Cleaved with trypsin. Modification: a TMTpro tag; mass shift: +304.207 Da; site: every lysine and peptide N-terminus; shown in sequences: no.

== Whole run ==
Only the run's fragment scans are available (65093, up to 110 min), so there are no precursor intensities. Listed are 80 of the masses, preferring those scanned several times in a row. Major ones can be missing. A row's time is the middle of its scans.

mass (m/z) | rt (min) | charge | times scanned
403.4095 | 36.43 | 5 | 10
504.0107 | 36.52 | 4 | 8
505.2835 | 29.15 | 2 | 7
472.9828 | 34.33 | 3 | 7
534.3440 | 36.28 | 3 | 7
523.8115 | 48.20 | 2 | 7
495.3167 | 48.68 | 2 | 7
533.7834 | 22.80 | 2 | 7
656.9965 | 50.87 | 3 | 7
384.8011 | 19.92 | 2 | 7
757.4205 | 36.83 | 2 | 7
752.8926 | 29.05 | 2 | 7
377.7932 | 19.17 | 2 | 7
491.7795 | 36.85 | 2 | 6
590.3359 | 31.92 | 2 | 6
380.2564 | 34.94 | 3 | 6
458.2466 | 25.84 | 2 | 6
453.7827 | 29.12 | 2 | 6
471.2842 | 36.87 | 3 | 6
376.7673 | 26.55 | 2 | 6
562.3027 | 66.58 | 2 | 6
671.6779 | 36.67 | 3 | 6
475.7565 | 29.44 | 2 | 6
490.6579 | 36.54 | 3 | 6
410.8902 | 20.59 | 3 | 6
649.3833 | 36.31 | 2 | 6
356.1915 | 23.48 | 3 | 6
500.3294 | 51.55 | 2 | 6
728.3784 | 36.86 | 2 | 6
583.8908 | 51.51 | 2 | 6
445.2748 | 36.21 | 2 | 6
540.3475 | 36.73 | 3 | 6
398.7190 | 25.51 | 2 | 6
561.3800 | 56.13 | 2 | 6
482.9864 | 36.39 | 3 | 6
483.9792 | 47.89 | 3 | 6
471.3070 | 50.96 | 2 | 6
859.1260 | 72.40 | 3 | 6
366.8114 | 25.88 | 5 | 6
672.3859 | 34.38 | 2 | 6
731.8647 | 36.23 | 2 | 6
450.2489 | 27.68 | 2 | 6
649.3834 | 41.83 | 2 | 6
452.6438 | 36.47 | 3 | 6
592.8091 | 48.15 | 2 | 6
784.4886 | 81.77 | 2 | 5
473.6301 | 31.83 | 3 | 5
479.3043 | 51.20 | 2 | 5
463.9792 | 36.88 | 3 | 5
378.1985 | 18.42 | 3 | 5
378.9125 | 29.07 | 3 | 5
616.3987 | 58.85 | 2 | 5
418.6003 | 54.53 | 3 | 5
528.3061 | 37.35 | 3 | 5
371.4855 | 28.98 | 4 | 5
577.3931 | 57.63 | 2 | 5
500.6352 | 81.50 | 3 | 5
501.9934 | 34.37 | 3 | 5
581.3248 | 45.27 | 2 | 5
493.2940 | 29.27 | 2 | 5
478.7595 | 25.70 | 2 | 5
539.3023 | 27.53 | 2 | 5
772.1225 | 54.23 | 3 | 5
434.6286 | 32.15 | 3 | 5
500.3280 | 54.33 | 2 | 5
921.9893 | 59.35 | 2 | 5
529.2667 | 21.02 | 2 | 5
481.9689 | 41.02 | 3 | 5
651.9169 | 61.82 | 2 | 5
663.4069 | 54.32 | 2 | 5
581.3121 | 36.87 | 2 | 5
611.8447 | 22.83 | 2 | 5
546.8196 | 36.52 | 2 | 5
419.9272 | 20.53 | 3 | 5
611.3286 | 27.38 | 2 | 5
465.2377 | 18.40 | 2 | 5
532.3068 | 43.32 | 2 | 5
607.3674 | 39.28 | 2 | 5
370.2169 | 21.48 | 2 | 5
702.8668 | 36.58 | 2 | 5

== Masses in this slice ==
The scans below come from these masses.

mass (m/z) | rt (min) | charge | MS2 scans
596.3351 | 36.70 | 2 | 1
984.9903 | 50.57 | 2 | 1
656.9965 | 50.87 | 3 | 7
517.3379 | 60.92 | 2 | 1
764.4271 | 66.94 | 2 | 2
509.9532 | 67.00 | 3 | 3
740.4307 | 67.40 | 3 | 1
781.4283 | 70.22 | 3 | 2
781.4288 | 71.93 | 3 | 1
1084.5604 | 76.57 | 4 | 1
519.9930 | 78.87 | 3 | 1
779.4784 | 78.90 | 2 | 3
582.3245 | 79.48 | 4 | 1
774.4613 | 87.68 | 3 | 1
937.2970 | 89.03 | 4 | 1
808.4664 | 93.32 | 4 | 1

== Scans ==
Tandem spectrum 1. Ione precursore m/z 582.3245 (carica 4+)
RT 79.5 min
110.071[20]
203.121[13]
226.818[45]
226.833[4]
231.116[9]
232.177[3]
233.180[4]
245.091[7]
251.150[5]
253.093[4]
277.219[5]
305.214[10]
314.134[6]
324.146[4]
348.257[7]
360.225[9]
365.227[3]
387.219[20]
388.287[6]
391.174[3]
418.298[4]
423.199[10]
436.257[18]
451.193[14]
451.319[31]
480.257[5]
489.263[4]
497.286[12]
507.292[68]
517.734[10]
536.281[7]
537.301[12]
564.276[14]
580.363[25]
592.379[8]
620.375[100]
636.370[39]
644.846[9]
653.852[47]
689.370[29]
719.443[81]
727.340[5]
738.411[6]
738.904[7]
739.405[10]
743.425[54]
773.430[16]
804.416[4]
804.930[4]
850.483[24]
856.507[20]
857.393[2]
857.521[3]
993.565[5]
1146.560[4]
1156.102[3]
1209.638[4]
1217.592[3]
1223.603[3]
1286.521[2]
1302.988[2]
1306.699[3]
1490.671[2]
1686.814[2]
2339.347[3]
Interpreted peaks:
m/z 451.32: y(1) +K
m/z 580.36: y(2) +E
m/z 743.43: y(3) +Y
m/z 856.51: y(4) +L
m/z 993.57: y(5) +H
m/z 497.29: y(5)(2+)
m/z 1209.64: y(7) +TD
m/z 1306.70: y(8) +P
m/z 653.85: y(8)(2+)
m/z 689.37: y(9)(2+) +A
m/z 738.90: y(10)(2+) +V
m/z 804.42: y(11)(2+) +M
m/z 436.26: b(1) +M
m/z 507.29: b(2) +A
m/z 620.38: b(3) +I
m/z 719.44: b(4) +V
m/z 850.48: b(5) +M
m/z 644.85: y(8)-H2O(2+)
m/z 592.38: a(3)
m/z 203.12: VM-CO internal
m/z 231.12: VM internal
m/z 251.15: HL internal
m/z 253.09: DH internal
m/z 314.13: PTD internal
m/z 451.19: PTDH internal
m/z 564.28: PTDHL internal
m/z 727.34: PTDHLY internal
m/z 110.07: immonium H
m/z 305.21: whole tag
m/z 739.41: y(10)(2+) M+1
Putative IDs:
* MAIVMVAPTDHLYEK (0.99)

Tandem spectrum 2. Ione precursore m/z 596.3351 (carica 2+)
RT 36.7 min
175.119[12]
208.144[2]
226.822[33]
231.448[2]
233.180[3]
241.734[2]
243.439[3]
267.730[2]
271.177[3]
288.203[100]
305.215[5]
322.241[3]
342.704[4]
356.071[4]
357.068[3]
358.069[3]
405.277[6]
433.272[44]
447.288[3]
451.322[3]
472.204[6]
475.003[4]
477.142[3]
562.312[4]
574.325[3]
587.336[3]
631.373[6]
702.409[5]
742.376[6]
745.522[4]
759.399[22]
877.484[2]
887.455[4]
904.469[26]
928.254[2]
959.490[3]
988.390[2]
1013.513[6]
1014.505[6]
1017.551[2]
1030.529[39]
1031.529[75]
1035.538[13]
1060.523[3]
Interpreted peaks:
m/z 175.12: y(1) +R
m/z 288.20: y(2) +L
m/z 759.40: y(7)
m/z 433.27: b(1) +Q
m/z 631.37: b(3) +PT
m/z 702.41: b(4) +A
m/z 904.47: b(6) +SD
m/z 1017.55: b(7) +L
m/z 271.18: y(2)-NH3
m/z 742.38: y(7)-NH3
m/z 405.28: a(1)
m/z 587.34: p-H2O(2+)
m/z 472.20: PTASD internal
m/z 305.22: whole tag
Putative IDs:
* QPTASDLR (0.95)

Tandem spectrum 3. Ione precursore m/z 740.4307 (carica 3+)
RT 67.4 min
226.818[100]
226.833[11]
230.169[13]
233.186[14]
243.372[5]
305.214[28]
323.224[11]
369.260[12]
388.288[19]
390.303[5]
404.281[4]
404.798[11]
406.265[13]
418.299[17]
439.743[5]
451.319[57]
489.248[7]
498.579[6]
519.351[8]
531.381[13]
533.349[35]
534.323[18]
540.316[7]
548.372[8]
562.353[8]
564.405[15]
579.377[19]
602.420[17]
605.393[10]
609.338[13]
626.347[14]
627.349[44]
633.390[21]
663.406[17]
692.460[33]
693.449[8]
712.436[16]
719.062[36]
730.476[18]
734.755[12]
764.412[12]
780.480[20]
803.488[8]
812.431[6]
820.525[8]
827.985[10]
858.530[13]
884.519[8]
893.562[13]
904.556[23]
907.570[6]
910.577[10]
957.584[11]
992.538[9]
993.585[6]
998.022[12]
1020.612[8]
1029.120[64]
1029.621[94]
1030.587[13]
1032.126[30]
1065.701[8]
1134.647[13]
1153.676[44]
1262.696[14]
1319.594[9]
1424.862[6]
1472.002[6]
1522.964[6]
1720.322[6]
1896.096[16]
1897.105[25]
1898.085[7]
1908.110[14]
Interpreted peaks:
m/z 451.32: y(1) +K
m/z 579.38: y(2) +Q
m/z 692.46: y(3) +I
m/z 820.53: y(4) +Q
m/z 957.58: y(5) +H
m/z 418.30: b(1) +L
m/z 531.38: b(2) +L
m/z 602.42: b(3) +A
m/z 730.48: b(4) +Q
m/z 858.53: b(5) +Q
m/z 1134.65: b(7) +FE
m/z 1262.70: b(8) +Q
m/z 764.41: b(10)(2+) +HQ
m/z 562.35: y(2)-NH3
m/z 803.49: y(4)-NH3
m/z 812.43: b(11)-NH3(2+)
m/z 390.30: a(1)
m/z 734.76: p-NH3(3+)
m/z 305.21: whole tag
Putative IDs:
* LLAQQFEQHQIQK (0.99)

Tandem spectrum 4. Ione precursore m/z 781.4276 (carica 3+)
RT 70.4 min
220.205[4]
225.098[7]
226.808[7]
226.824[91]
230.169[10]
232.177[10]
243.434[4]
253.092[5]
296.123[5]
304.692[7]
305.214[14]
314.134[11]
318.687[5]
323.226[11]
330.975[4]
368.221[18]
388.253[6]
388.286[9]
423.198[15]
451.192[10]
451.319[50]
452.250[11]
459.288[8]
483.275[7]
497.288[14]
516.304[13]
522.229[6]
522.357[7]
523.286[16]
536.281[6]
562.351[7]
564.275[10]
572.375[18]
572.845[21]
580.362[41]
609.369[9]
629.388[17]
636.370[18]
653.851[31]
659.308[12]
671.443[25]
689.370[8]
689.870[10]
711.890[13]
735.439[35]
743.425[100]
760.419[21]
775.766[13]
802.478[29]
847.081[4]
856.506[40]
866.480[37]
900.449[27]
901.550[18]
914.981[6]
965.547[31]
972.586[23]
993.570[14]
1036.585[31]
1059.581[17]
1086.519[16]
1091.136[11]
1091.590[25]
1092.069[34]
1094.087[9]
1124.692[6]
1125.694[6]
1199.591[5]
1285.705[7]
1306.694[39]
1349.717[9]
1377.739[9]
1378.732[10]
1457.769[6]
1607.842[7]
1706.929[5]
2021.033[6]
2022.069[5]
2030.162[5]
Against scan 1, the neutral mass is about 15.99 Da heavier. Recurring here: that scan's y(2), y(3), y(4), y(5), y(5)(2+), y(8), y(8)(2+) and y(9)(2+). Shifted by that mass: that scan's b(1) to 452.25, b(2) to 523.29, b(3) to 636.37, b(4) to 735.44, b(5) to 866.48.
Interpreted peaks:
m/z 451.32: y(1) +K
m/z 580.36: y(2) +E
m/z 743.43: y(3) +Y
m/z 856.51: y(4) +L
m/z 993.57: y(5) +H
m/z 497.29: y(5)(2+)
m/z 1306.69: y(8) +PTD
m/z 653.85: y(8)(2+)
m/z 1377.74: y(9) +A
m/z 689.37: y(9)(2+)
m/z 1607.84: y(11) +MV
m/z 452.25: b(1) +M[Oxidation]
m/z 523.29: b(2) +A
m/z 636.37: b(3) +I
m/z 735.44: b(4) +V
m/z 866.48: b(5) +M
m/z 965.55: b(6) +V
m/z 1036.59: b(7) +A
m/z 1349.72: b(10) +PTD
m/z 562.35: y(2)-H2O
m/z 459.29: b(2)-CH4SO
m/z 572.38: b(3)-CH4SO
m/z 671.44: b(4)-CH4SO
m/z 802.48: b(5)-CH4SO
m/z 901.55: b(6)-CH4SO
m/z 972.59: b(7)-CH4SO
m/z 1285.71: b(10)-CH4SO
m/z 225.10: DH-CO internal
m/z 253.09: DH internal
m/z 296.12: PTD-H2O internal
m/z 314.13: PTD internal
m/z 451.19: PTDH internal
m/z 564.28: PTDHL internal
m/z 305.21: whole tag
m/z 689.87: y(9)(2+) M+1
m/z 1378.73: y(9) M+1
Putative IDs:
* M[Oxidation]AIVMVAPTDHLYEK (0.99)

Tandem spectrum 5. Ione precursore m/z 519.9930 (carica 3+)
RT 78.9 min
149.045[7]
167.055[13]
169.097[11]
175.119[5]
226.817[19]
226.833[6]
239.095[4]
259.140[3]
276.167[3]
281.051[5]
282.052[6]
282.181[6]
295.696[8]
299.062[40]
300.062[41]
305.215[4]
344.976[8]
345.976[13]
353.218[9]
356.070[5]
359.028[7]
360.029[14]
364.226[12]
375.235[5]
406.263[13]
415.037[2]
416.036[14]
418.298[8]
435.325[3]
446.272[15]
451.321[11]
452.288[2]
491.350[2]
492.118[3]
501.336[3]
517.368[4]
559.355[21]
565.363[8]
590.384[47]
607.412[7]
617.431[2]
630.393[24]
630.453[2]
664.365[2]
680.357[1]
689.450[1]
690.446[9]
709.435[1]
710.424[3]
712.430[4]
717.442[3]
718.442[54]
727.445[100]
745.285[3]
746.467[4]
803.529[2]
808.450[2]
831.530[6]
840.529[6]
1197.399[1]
Interpreted peaks:
m/z 175.12: y(1) +R
m/z 276.17: y(2) +T
m/z 375.24: y(3) +V
m/z 446.27: y(4) +A
m/z 559.36: y(5) +L
m/z 630.39: y(6) +A
m/z 727.45: y(7) +P
m/z 364.23: y(7)(2+)
m/z 840.53: y(8) +L
m/z 406.26: b(1) +T
m/z 590.38: b(3) +LA
m/z 718.44: b(4) +Q
m/z 831.53: b(5) +L
m/z 259.14: y(2)-NH3
m/z 709.44: y(7)-H2O
m/z 710.42: y(7)-NH3
m/z 501.34: b(2)-H2O
m/z 491.35: a(2)
m/z 690.45: a(4)
m/z 803.53: a(5)
m/z 169.10: PA internal
m/z 282.18: LPA internal
m/z 353.22: PALA internal
m/z 452.29: PALAV internal
m/z 305.22: whole tag
Putative IDs:
* TLAQLPALAVTR (0.99)

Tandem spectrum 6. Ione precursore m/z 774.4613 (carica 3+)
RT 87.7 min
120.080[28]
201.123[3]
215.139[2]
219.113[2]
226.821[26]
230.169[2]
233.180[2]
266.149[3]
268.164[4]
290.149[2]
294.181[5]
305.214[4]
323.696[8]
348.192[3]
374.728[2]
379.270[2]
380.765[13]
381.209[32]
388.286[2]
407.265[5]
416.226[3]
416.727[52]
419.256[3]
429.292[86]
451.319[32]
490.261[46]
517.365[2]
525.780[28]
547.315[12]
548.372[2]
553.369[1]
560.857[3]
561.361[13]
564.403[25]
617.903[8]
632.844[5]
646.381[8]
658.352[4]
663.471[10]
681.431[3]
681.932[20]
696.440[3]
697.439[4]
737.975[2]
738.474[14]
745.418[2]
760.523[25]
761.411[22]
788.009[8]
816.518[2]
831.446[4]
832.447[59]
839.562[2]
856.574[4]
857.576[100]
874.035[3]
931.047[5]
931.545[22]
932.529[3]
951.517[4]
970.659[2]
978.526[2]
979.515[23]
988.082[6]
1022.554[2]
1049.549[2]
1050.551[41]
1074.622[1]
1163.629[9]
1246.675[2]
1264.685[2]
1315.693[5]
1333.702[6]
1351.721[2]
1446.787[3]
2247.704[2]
Interpreted peaks:
m/z 451.32: y(1) +K
m/z 564.40: y(2) +I
m/z 663.47: y(3) +V
m/z 760.52: y(4) +P
m/z 380.77: y(4)(2+)
m/z 857.58: y(5) +P
m/z 429.29: y(5)(2+)
m/z 970.66: y(6) +L
m/z 419.26: b(1) +N
m/z 547.32: b(2) +Q
m/z 646.38: b(3) +V
m/z 761.41: b(4) +D
m/z 832.45: b(5) +A
m/z 979.52: b(6) +F
m/z 1050.55: b(7) +A
m/z 1163.63: b(8) +L
m/z 1264.69: b(9) +T
m/z 1351.72: b(10) +S
m/z 1246.68: b(9)-H2O
m/z 1333.70: b(10)-H2O
m/z 1446.79: b(11)-H2O
m/z 951.52: a(6)
m/z 1022.55: a(7)
m/z 201.12: SL internal
m/z 215.14: LT internal
m/z 219.11: AF internal
m/z 290.15: AFA internal
m/z 294.18: PPV internal
m/z 407.27: LPPV internal
m/z 120.08: immonium F
m/z 305.21: whole tag
Putative IDs:
* NQVDAFALTSLPPVIK (0.99)

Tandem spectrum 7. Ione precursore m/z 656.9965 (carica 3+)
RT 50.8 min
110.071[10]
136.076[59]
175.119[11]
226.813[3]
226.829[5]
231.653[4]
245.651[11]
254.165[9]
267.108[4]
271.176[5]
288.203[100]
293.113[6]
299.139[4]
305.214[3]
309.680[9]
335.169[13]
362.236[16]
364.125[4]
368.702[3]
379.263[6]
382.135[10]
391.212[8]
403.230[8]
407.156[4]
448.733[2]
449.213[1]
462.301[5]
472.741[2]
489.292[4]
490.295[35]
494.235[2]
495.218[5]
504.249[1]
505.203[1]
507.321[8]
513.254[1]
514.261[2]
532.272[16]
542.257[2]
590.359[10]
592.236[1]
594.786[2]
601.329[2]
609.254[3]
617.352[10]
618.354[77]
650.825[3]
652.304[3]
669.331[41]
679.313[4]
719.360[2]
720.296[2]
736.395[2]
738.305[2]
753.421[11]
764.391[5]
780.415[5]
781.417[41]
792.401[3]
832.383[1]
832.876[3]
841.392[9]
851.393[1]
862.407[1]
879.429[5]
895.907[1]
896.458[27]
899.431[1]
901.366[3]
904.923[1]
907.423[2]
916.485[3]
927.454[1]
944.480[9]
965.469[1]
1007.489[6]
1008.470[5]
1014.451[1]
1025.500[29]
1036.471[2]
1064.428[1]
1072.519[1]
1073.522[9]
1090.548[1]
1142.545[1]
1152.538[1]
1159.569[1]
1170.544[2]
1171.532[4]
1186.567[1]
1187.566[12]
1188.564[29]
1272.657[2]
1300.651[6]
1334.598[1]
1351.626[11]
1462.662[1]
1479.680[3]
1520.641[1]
Interpreted peaks:
m/z 175.12: y(1) +R
m/z 288.20: y(2) +I
m/z 403.23: y(3) +D
m/z 532.27: y(4) +E
m/z 669.33: y(5) +H
m/z 335.17: y(5)(2+)
m/z 896.46: y(7) +NL
m/z 448.73: y(7)(2+)
m/z 1025.50: y(8) +E
m/z 513.25: y(8)(2+)
m/z 1188.56: y(9) +Y
m/z 594.79: y(9)(2+)
m/z 1351.63: y(10) +Y
m/z 1479.68: y(11) +Q
m/z 362.24: b(1) +G
m/z 490.30: b(2) +Q
m/z 618.35: b(3) +Q
m/z 781.42: b(4) +Y
m/z 944.48: b(5) +Y
m/z 1073.52: b(6) +E
m/z 1187.57: b(7) +N
m/z 1300.65: b(8) +L
m/z 719.36: b(9)(2+) +H
m/z 841.39: b(11)(2+) +ED
m/z 271.18: y(2)-NH3
m/z 514.26: y(4)-H2O
m/z 652.30: y(5)-NH3
m/z 879.43: y(7)-NH3
m/z 1007.49: y(8)-H2O
m/z 1008.47: y(8)-NH3
m/z 504.25: y(8)-H2O(2+)
m/z 1171.53: y(9)-NH3
m/z 1334.60: y(10)-NH3
m/z 1462.66: y(11)-NH3
m/z 601.33: b(3)-NH3
m/z 764.39: b(4)-NH3
m/z 927.45: b(5)-NH3
m/z 1170.54: b(7)-NH3
m/z 832.38: b(11)-H2O(2+)
m/z 832.88: b(11)-NH3(2+)
m/z 462.30: a(2)
m/z 590.36: a(3)
m/z 753.42: a(4)
m/z 916.49: a(5)
m/z 1159.57: a(7)
m/z 1272.66: a(8)
m/z 267.11: HE internal
m/z 293.11: YE internal
m/z 364.13: HED-H2O internal
m/z 382.14: HED internal
m/z 407.16: YEN internal
m/z 494.24: ENLH internal
m/z 495.22: LHED internal
m/z 110.07: immonium H
m/z 136.08: immonium Y
m/z 305.21: whole tag
Putative IDs:
* GQQYYENLHEDIR (0.99)

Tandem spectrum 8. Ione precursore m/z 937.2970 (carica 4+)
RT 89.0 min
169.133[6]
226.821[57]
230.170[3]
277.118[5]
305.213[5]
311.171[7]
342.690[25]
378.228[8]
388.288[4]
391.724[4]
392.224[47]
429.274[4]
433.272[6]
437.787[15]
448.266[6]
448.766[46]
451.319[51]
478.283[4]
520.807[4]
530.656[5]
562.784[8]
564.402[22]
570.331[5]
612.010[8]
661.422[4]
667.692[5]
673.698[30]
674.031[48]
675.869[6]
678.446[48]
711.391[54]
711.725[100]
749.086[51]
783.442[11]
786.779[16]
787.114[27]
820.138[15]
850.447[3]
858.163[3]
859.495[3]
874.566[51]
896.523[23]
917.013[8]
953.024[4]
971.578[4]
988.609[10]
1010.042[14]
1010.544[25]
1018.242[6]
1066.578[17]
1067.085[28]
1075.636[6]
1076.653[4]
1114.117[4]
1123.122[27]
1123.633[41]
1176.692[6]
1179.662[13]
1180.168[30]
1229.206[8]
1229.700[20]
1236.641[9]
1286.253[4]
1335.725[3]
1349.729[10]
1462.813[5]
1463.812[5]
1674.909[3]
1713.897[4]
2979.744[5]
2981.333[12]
Interpreted peaks:
m/z 451.32: y(1) +K
m/z 564.40: y(2) +L
m/z 678.45: y(3) +N
m/z 874.57: y(5) +PV
m/z 437.79: y(5)(2+)
m/z 988.61: y(6) +N
m/z 1075.64: y(7) +S
m/z 1176.69: y(8) +T
m/z 433.27: b(1) +Q
m/z 570.33: b(2) +H
m/z 342.69: b(3)(2+) +N
m/z 783.44: b(4) +V
m/z 392.22: b(4)(2+)
m/z 896.52: b(5) +L
m/z 448.77: b(5)(2+)
m/z 859.50: b(9)(2+)
m/z 917.01: b(10)(2+) +D
m/z 1010.04: b(12)(2+) +AD
m/z 673.70: b(12)(3+)
m/z 1066.58: b(13)(2+) +L
m/z 711.39: b(13)(3+)
m/z 1123.12: b(14)(2+) +L
m/z 749.09: b(14)(3+)
m/z 1179.66: b(15)(2+) +I
m/z 786.78: b(15)(3+)
m/z 1229.21: b(16)(2+) +V
m/z 661.42: y(3)-NH3
m/z 429.27: y(5)-NH3(2+)
m/z 971.58: y(6)-NH3
m/z 1114.12: b(14)-H2O(2+)
m/z 311.17: NPV internal
m/z 305.21: whole tag
m/z 674.03: b(12)(3+) M+1
m/z 711.73: b(13)(3+) M+1
m/z 787.11: b(15)(3+) M+1
m/z 1010.54: b(12)(2+) M+1
m/z 1067.09: b(13)(2+) M+1
m/z 1123.63: b(14)(2+) M+1
m/z 1180.17: b(15)(2+) M+1
m/z 1229.70: b(16)(2+) M+1
Putative IDs:
* QHNVLPYKEDADLLIVLTSNPVNLK (0.99)

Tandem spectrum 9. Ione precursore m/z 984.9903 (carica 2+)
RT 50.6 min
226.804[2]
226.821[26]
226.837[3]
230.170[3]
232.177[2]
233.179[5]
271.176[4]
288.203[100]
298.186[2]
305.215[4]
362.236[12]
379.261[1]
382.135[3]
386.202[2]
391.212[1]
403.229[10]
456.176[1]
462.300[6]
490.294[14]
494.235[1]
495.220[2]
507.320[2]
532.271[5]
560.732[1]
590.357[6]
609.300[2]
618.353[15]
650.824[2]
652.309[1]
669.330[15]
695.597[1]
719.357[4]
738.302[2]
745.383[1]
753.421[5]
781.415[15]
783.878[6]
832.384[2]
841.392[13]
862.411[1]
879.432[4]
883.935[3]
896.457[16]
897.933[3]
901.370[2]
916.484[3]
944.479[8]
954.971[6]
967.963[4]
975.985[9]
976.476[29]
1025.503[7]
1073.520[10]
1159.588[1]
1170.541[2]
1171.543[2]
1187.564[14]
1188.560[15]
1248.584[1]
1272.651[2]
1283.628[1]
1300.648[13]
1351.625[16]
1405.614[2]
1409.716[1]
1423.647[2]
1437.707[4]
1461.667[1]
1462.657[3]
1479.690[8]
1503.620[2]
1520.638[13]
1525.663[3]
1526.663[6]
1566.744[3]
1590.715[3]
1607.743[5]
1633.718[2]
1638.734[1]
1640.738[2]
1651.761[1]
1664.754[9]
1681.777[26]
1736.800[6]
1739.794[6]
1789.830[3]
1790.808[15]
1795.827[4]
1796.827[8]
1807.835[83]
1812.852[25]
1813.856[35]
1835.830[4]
The same neutral mass as scan 7, in a different charge state and at about the same time. Shared peaks include scan 7's y(3), y(4), y(5), y(7), y(8), y(9), y(10) and y(11).
Interpreted peaks:
m/z 288.20: y(2) +IR
m/z 403.23: y(3) +D
m/z 532.27: y(4) +E
m/z 669.33: y(5) +H
m/z 896.46: y(7) +NL
m/z 1025.50: y(8) +E
m/z 1188.56: y(9) +Y
m/z 1351.63: y(10) +Y
m/z 1479.69: y(11) +Q
m/z 1607.74: y(12) +Q
m/z 362.24: b(1) +G
m/z 490.29: b(2) +Q
m/z 618.35: b(3) +Q
m/z 781.42: b(4) +Y
m/z 944.48: b(5) +Y
m/z 1073.52: b(6) +E
m/z 1187.56: b(7) +N
m/z 1300.65: b(8) +L
m/z 1437.71: b(9) +H
m/z 719.36: b(9)(2+)
m/z 1566.74: b(10) +E
m/z 783.88: b(10)(2+)
m/z 1681.78: b(11) +D
m/z 841.39: b(11)(2+)
m/z 897.93: b(12)(2+) +I
m/z 271.18: y(2)-NH3
m/z 386.20: y(3)-NH3
m/z 652.31: y(5)-NH3
m/z 879.43: y(7)-NH3
m/z 1171.54: y(9)-NH3
m/z 1461.67: y(11)-H2O
m/z 1462.66: y(11)-NH3
m/z 1590.72: y(12)-NH3
m/z 1170.54: b(7)-NH3
m/z 1283.63: b(8)-NH3
m/z 1664.75: b(11)-NH3
m/z 832.38: b(11)-H2O(2+)
m/z 462.30: a(2)
m/z 590.36: a(3)
m/z 753.42: a(4)
m/z 916.48: a(5)
m/z 1272.65: a(8)
m/z 1409.72: a(9)
m/z 975.99: p-H2O(2+)
m/z 976.48: p-NH3(2+)
m/z 382.14: HED internal
m/z 456.18: YYE internal
m/z 494.24: ENLH internal
m/z 495.22: LHED internal
m/z 305.22: whole tag
Putative IDs:
* GQQYYENLHEDIR (0.99)

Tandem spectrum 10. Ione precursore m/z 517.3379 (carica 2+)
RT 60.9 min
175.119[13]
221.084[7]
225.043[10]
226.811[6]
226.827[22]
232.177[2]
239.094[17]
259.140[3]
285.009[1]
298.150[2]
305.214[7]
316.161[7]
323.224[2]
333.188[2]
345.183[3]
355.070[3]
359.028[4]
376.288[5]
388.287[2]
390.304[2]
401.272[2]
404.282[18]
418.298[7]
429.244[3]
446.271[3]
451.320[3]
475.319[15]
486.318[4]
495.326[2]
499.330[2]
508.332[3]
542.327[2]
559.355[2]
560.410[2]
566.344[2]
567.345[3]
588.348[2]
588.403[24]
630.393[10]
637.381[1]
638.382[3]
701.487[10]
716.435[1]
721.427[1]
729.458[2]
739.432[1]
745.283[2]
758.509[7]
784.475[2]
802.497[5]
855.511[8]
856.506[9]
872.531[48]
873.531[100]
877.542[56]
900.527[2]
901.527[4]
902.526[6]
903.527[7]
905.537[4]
Interpreted peaks:
m/z 175.12: y(1) +R
m/z 333.19: y(3) +GT
m/z 446.27: y(4) +L
m/z 559.36: y(5) +L
m/z 630.39: y(6) +A
m/z 404.28: b(1) +V
m/z 475.32: b(2) +A
m/z 588.40: b(3) +L
m/z 701.49: b(4) +L
m/z 758.51: b(5) +G
m/z 259.14: y(2)-NH3
m/z 316.16: y(3)-NH3
m/z 429.24: y(4)-NH3
m/z 542.33: y(5)-NH3
m/z 376.29: a(1)
m/z 560.41: a(3)
m/z 508.33: p-H2O(2+)
m/z 305.21: whole tag
Putative IDs:
* VALLGTR (0.99)

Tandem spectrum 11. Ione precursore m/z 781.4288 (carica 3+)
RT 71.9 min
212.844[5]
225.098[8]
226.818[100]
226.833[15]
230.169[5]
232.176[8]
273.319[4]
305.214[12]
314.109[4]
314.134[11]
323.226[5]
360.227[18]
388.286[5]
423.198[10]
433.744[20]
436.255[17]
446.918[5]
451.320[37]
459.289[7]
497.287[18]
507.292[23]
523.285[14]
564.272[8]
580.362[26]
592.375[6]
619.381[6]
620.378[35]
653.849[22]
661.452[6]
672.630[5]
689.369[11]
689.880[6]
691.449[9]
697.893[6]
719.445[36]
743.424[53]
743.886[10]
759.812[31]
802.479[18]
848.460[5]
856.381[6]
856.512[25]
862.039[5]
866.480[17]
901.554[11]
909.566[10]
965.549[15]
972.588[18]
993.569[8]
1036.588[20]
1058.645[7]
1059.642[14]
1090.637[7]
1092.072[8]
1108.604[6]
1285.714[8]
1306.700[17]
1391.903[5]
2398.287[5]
Same precursor as scan 4, but 2 min later. A modification may sit on another residue here, which would move the fragments between the two sites. Shared peaks include that scan's y(2), y(3), y(4), y(5), y(5)(2+), y(8), y(8)(2+) and y(9)(2+).
Interpreted peaks:
m/z 451.32: y(1) +K
m/z 580.36: y(2) +E
m/z 743.42: y(3) +Y
m/z 856.51: y(4) +L
m/z 993.57: y(5) +H
m/z 497.29: y(5)(2+)
m/z 1108.60: y(6) +D
m/z 1306.70: y(8) +PT
m/z 653.85: y(8)(2+)
m/z 689.37: y(9)(2+) +A
m/z 436.26: b(1) +M
m/z 507.29: b(2) +A
m/z 620.38: b(3) +I
m/z 719.45: b(4) +V
m/z 866.48: b(5) +M[Oxidation]
m/z 965.55: b(6) +V
m/z 1036.59: b(7) +A
m/z 743.89: b(11)(2+)
m/z 802.48: b(5)-CH4SO
m/z 848.46: b(5)-H2O
m/z 901.55: b(6)-CH4SO
m/z 972.59: b(7)-CH4SO
m/z 1285.71: b(10)-CH4SO
m/z 592.38: a(3)
m/z 691.45: a(4)
m/z 314.13: PTD internal
m/z 305.21: whole tag
Putative IDs:
* MAIVM[Oxidation]VAPTDHLYEK (0.99)

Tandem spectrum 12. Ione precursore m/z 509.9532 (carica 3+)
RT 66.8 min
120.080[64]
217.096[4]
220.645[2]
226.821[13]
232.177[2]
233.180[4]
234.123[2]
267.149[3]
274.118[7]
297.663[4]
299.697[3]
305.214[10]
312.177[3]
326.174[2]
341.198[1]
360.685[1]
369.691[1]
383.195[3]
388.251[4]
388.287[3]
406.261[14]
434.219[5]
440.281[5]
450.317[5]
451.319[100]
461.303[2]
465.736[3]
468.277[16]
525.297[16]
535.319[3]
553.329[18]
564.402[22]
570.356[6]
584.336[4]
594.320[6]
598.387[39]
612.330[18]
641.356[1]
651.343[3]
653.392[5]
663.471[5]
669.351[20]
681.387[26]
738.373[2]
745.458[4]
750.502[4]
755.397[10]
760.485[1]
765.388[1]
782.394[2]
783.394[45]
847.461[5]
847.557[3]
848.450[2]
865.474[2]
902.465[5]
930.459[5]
Interpreted peaks:
m/z 451.32: y(1) +K
m/z 598.39: y(2) +F
m/z 299.70: y(2)(2+)
m/z 745.46: y(3) +F
m/z 468.28: b(1) +Y
m/z 525.30: b(2) +G
m/z 612.33: b(3) +S
m/z 669.35: b(4) +G
m/z 783.39: b(5) +N
m/z 930.46: b(6) +F
m/z 594.32: b(3)-H2O
m/z 651.34: b(4)-H2O
m/z 765.39: b(5)-H2O
m/z 440.28: a(1)
m/z 584.34: a(3)
m/z 641.36: a(4)
m/z 755.40: a(5)
m/z 902.47: a(6)
m/z 120.08: immonium F
m/z 305.21: whole tag
Putative IDs:
* YGSGNFFK (0.99)
Another precursor seems to contribute: TFQPSVLK (3+), giving b(2) 553.33, y(2) 564.40, y(3) 663.47, b(3) 681.39, y(4) 750.50, y(5) 847.56, b(5) 865.47

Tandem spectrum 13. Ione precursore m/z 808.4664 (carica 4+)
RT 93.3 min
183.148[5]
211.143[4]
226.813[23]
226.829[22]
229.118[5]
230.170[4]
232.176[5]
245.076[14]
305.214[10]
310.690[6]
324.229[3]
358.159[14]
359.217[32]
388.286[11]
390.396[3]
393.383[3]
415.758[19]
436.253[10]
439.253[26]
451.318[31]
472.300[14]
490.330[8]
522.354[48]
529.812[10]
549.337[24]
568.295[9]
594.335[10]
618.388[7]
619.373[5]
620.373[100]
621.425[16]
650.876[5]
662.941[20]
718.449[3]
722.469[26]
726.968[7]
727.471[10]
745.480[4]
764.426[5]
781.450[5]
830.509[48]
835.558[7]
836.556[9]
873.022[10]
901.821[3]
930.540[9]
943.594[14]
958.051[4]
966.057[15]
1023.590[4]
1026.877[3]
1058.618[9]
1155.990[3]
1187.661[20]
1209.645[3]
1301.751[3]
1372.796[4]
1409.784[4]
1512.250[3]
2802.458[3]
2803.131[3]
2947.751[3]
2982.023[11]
Interpreted peaks:
m/z 451.32: y(1) +K
m/z 522.35: y(2) +A
m/z 621.43: y(3) +V
m/z 722.47: y(4) +T
m/z 835.56: y(5) +L
m/z 662.94: y(7)(2+) +GK
m/z 726.97: y(8)(2+) +Q
m/z 873.02: y(10)(2+) +EY
m/z 930.54: y(11)(2+) +D
m/z 966.06: y(12)(2+) +A
m/z 436.25: b(1) +M
m/z 549.34: b(2) +I
m/z 620.37: b(3) +A
m/z 830.51: b(5) +PI
m/z 943.59: b(6) +L
m/z 1058.62: b(7) +D
m/z 1187.66: b(8) +E
m/z 183.15: PI-CO internal
m/z 211.14: PI internal
m/z 229.12: LD internal
m/z 245.08: DE internal
m/z 324.23: PIL internal
m/z 358.16: LDE internal
m/z 439.25: PILD internal
m/z 490.33: GK internal
m/z 568.30: PILDE internal
m/z 618.39: QGK internal
m/z 781.45: YQGK internal
m/z 305.21: whole tag
m/z 727.47: y(8)(2+) M+1
Putative IDs:
* MIAPILDEIADEYQGKLTVAK (0.99)

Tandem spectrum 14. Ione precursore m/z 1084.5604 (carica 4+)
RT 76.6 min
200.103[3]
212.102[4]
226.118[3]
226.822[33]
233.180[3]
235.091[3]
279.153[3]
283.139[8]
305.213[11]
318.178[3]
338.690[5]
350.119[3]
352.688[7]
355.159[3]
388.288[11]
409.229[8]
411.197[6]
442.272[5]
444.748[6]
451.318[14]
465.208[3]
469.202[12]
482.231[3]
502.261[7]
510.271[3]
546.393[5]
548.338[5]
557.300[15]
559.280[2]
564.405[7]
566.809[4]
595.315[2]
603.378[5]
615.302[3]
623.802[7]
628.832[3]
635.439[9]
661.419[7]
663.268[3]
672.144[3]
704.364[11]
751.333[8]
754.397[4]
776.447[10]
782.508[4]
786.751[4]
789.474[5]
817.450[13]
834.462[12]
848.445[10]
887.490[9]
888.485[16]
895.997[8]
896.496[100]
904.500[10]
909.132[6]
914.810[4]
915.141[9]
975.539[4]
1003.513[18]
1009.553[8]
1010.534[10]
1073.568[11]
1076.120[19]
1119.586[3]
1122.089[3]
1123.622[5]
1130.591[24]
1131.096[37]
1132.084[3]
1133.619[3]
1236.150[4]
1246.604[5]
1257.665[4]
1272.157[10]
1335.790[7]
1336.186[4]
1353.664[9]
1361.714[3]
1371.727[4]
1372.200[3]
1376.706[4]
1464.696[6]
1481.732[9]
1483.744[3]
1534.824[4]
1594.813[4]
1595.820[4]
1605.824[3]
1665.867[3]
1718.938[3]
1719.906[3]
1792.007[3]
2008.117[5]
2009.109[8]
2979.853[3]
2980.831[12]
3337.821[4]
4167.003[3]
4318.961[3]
Interpreted peaks:
m/z 235.09: y(2) +SE
m/z 350.12: y(3) +D
m/z 1010.53: y(6) +KDI
m/z 1123.62: y(7) +L
m/z 1353.66: y(9) +DD
m/z 1481.73: y(10) +Q
m/z 1594.81: y(11) +I
m/z 1665.87: y(12) +A
m/z 442.27: b(1) +H
m/z 557.30: b(2) +D
m/z 279.15: b(2)(2+)
m/z 704.36: b(3) +F
m/z 352.69: b(3)(2+)
m/z 817.45: b(4) +I
m/z 409.23: b(4)(2+)
m/z 888.49: b(5) +A
m/z 444.75: b(5)(2+)
m/z 1003.51: b(6) +N[Deamidated]
m/z 502.26: b(6)(2+)
m/z 559.28: b(8)(2+) +GG
m/z 1246.60: b(9) +E
m/z 623.80: b(9)(2+)
m/z 1792.01: b(11) +LK
m/z 896.50: b(11)(2+)
m/z 1073.57: b(14)(2+) +PQE
m/z 1130.59: b(15)(2+) +N
m/z 1236.15: b(17)(2+) +PN
m/z 1464.70: y(10)-NH3
m/z 615.30: b(9)-NH3(2+)
m/z 887.49: b(11)-H2O(2+)
m/z 1122.09: b(15)-NH3(2+)
m/z 200.10: AQ internal
m/z 212.10: NP internal
m/z 226.12: PQ internal
m/z 283.14: PNA internal
m/z 355.16: PQE internal
m/z 411.20: PNAQ internal
m/z 469.20: PQEN internal
m/z 482.23: PNAQA internal
m/z 546.39: LK internal
m/z 548.34: KD internal
m/z 595.32: PNAQAI internal
m/z 661.42: DLK internal
m/z 776.45: DDLK internal
m/z 305.21: whole tag
m/z 1131.10: b(15)(2+) M+1
m/z 1595.82: y(11) M+1
Putative IDs:
* HDFIAN[Deamidated]GGELKPQENPNAQAIQDDLKDIDSE (0.99)

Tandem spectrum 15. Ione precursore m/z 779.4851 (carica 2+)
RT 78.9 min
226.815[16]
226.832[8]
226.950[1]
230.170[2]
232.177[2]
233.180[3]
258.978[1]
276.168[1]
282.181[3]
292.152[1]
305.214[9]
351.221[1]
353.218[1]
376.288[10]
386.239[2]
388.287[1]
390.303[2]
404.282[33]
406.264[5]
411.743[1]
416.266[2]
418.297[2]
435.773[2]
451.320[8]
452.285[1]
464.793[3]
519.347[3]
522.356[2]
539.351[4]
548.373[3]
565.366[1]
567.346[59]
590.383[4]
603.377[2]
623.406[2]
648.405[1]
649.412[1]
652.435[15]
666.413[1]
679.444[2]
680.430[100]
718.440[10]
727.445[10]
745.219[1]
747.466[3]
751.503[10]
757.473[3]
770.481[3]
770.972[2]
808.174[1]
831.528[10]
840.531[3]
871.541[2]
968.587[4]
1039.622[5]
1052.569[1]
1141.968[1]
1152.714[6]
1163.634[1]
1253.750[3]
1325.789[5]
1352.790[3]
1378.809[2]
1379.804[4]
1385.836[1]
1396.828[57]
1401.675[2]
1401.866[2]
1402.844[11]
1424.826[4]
Same neutral mass as scan 5, in a different charge state and at about the same time. The peaks in common include scan 5's b(1), b(3), b(4), b(5), y(2), y(7) and y(8).
Interpreted peaks:
m/z 276.17: y(2) +TR
m/z 727.45: y(7)
m/z 840.53: y(8) +L
m/z 968.59: y(9) +Q
m/z 1039.62: y(10) +A
m/z 1152.71: y(11) +L
m/z 406.26: b(1) +T
m/z 519.35: b(2) +L
m/z 590.38: b(3) +A
m/z 718.44: b(4) +Q
m/z 831.53: b(5) +L
m/z 770.48: p-H2O(2+)
m/z 770.97: p-NH3(2+)
m/z 305.21: whole tag
Putative IDs:
* TLAQLPALAVTR (0.90)

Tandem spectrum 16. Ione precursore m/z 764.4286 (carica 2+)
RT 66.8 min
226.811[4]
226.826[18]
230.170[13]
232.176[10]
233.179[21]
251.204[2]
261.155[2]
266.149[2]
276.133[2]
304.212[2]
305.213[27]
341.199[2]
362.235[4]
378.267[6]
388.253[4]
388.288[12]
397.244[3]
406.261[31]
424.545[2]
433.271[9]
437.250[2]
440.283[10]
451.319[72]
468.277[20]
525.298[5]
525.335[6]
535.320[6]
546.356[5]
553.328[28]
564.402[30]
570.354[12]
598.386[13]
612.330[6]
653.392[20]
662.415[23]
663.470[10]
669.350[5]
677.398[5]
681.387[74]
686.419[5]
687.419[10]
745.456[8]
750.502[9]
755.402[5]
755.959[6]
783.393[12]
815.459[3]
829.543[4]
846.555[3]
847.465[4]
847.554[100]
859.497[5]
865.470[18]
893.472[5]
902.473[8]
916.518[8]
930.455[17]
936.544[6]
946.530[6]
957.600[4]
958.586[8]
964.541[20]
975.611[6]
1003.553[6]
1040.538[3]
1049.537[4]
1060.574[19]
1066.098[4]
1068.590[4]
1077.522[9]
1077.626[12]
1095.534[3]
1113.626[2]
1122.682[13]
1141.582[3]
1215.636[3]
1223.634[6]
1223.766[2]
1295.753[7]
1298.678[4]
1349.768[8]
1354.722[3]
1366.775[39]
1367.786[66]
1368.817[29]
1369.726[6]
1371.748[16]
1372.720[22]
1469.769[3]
The same neutral mass as scan 12, in a different charge state and at about the same time. Recurring here: scan 12's b(2), b(3), b(4), b(5), b(6), y(1), y(2) and y(3).
Interpreted peaks:
m/z 451.32: y(1) +K
m/z 598.39: y(2) +F
m/z 745.46: y(3) +F
m/z 859.50: y(4) +N
m/z 916.52: y(5) +G
m/z 1003.55: y(6) +S
m/z 1060.57: y(7) +G
m/z 468.28: b(1) +Y
m/z 525.30: b(2) +G
m/z 612.33: b(3) +S
m/z 669.35: b(4) +G
m/z 783.39: b(5) +N
m/z 930.46: b(6) +F
m/z 1077.52: b(7) +F
m/z 440.28: a(1)
m/z 755.40: a(5)
m/z 1049.54: a(7)
m/z 305.21: whole tag
Putative IDs:
* YGSGNFFK (0.99)
Another precursor seems to contribute: TFQPSVLK (2+), giving b(2) 553.33, y(2) 564.40, y(3) 663.47, b(3) 681.39, y(4) 750.50, y(5) 847.55, b(5) 865.47, b(6) 964.54, y(6) 975.61, b(7) 1077.63, y(7) 1122.68

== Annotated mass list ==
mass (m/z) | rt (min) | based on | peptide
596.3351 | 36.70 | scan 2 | QPTASDLR
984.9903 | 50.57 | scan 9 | GQQYYENLHEDIR
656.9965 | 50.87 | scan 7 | GQQYYENLHEDIR
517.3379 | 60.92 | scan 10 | VALLGTR
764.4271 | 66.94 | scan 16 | YGSGNFFK
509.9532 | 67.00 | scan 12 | YGSGNFFK
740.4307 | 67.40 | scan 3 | LLAQQFEQHQIQK
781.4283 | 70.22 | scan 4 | M[Oxidation]AIVMVAPTDHLYEK
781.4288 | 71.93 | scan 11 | MAIVM[Oxidation]VAPTDHLYEK
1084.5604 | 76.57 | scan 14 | HDFIAN[Deamidated]GGELKPQENPNAQAIQDDLKDIDSE
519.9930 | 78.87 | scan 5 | TLAQLPALAVTR
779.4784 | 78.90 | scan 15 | TLAQLPALAVTR
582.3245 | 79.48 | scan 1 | MAIVMVAPTDHLYEK
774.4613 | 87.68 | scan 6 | NQVDAFALTSLPPVIK
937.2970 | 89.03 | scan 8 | QHNVLPYKEDADLLIVLTSNPVNLK
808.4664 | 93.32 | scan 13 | MIAPILDEIADEYQGKLTVAK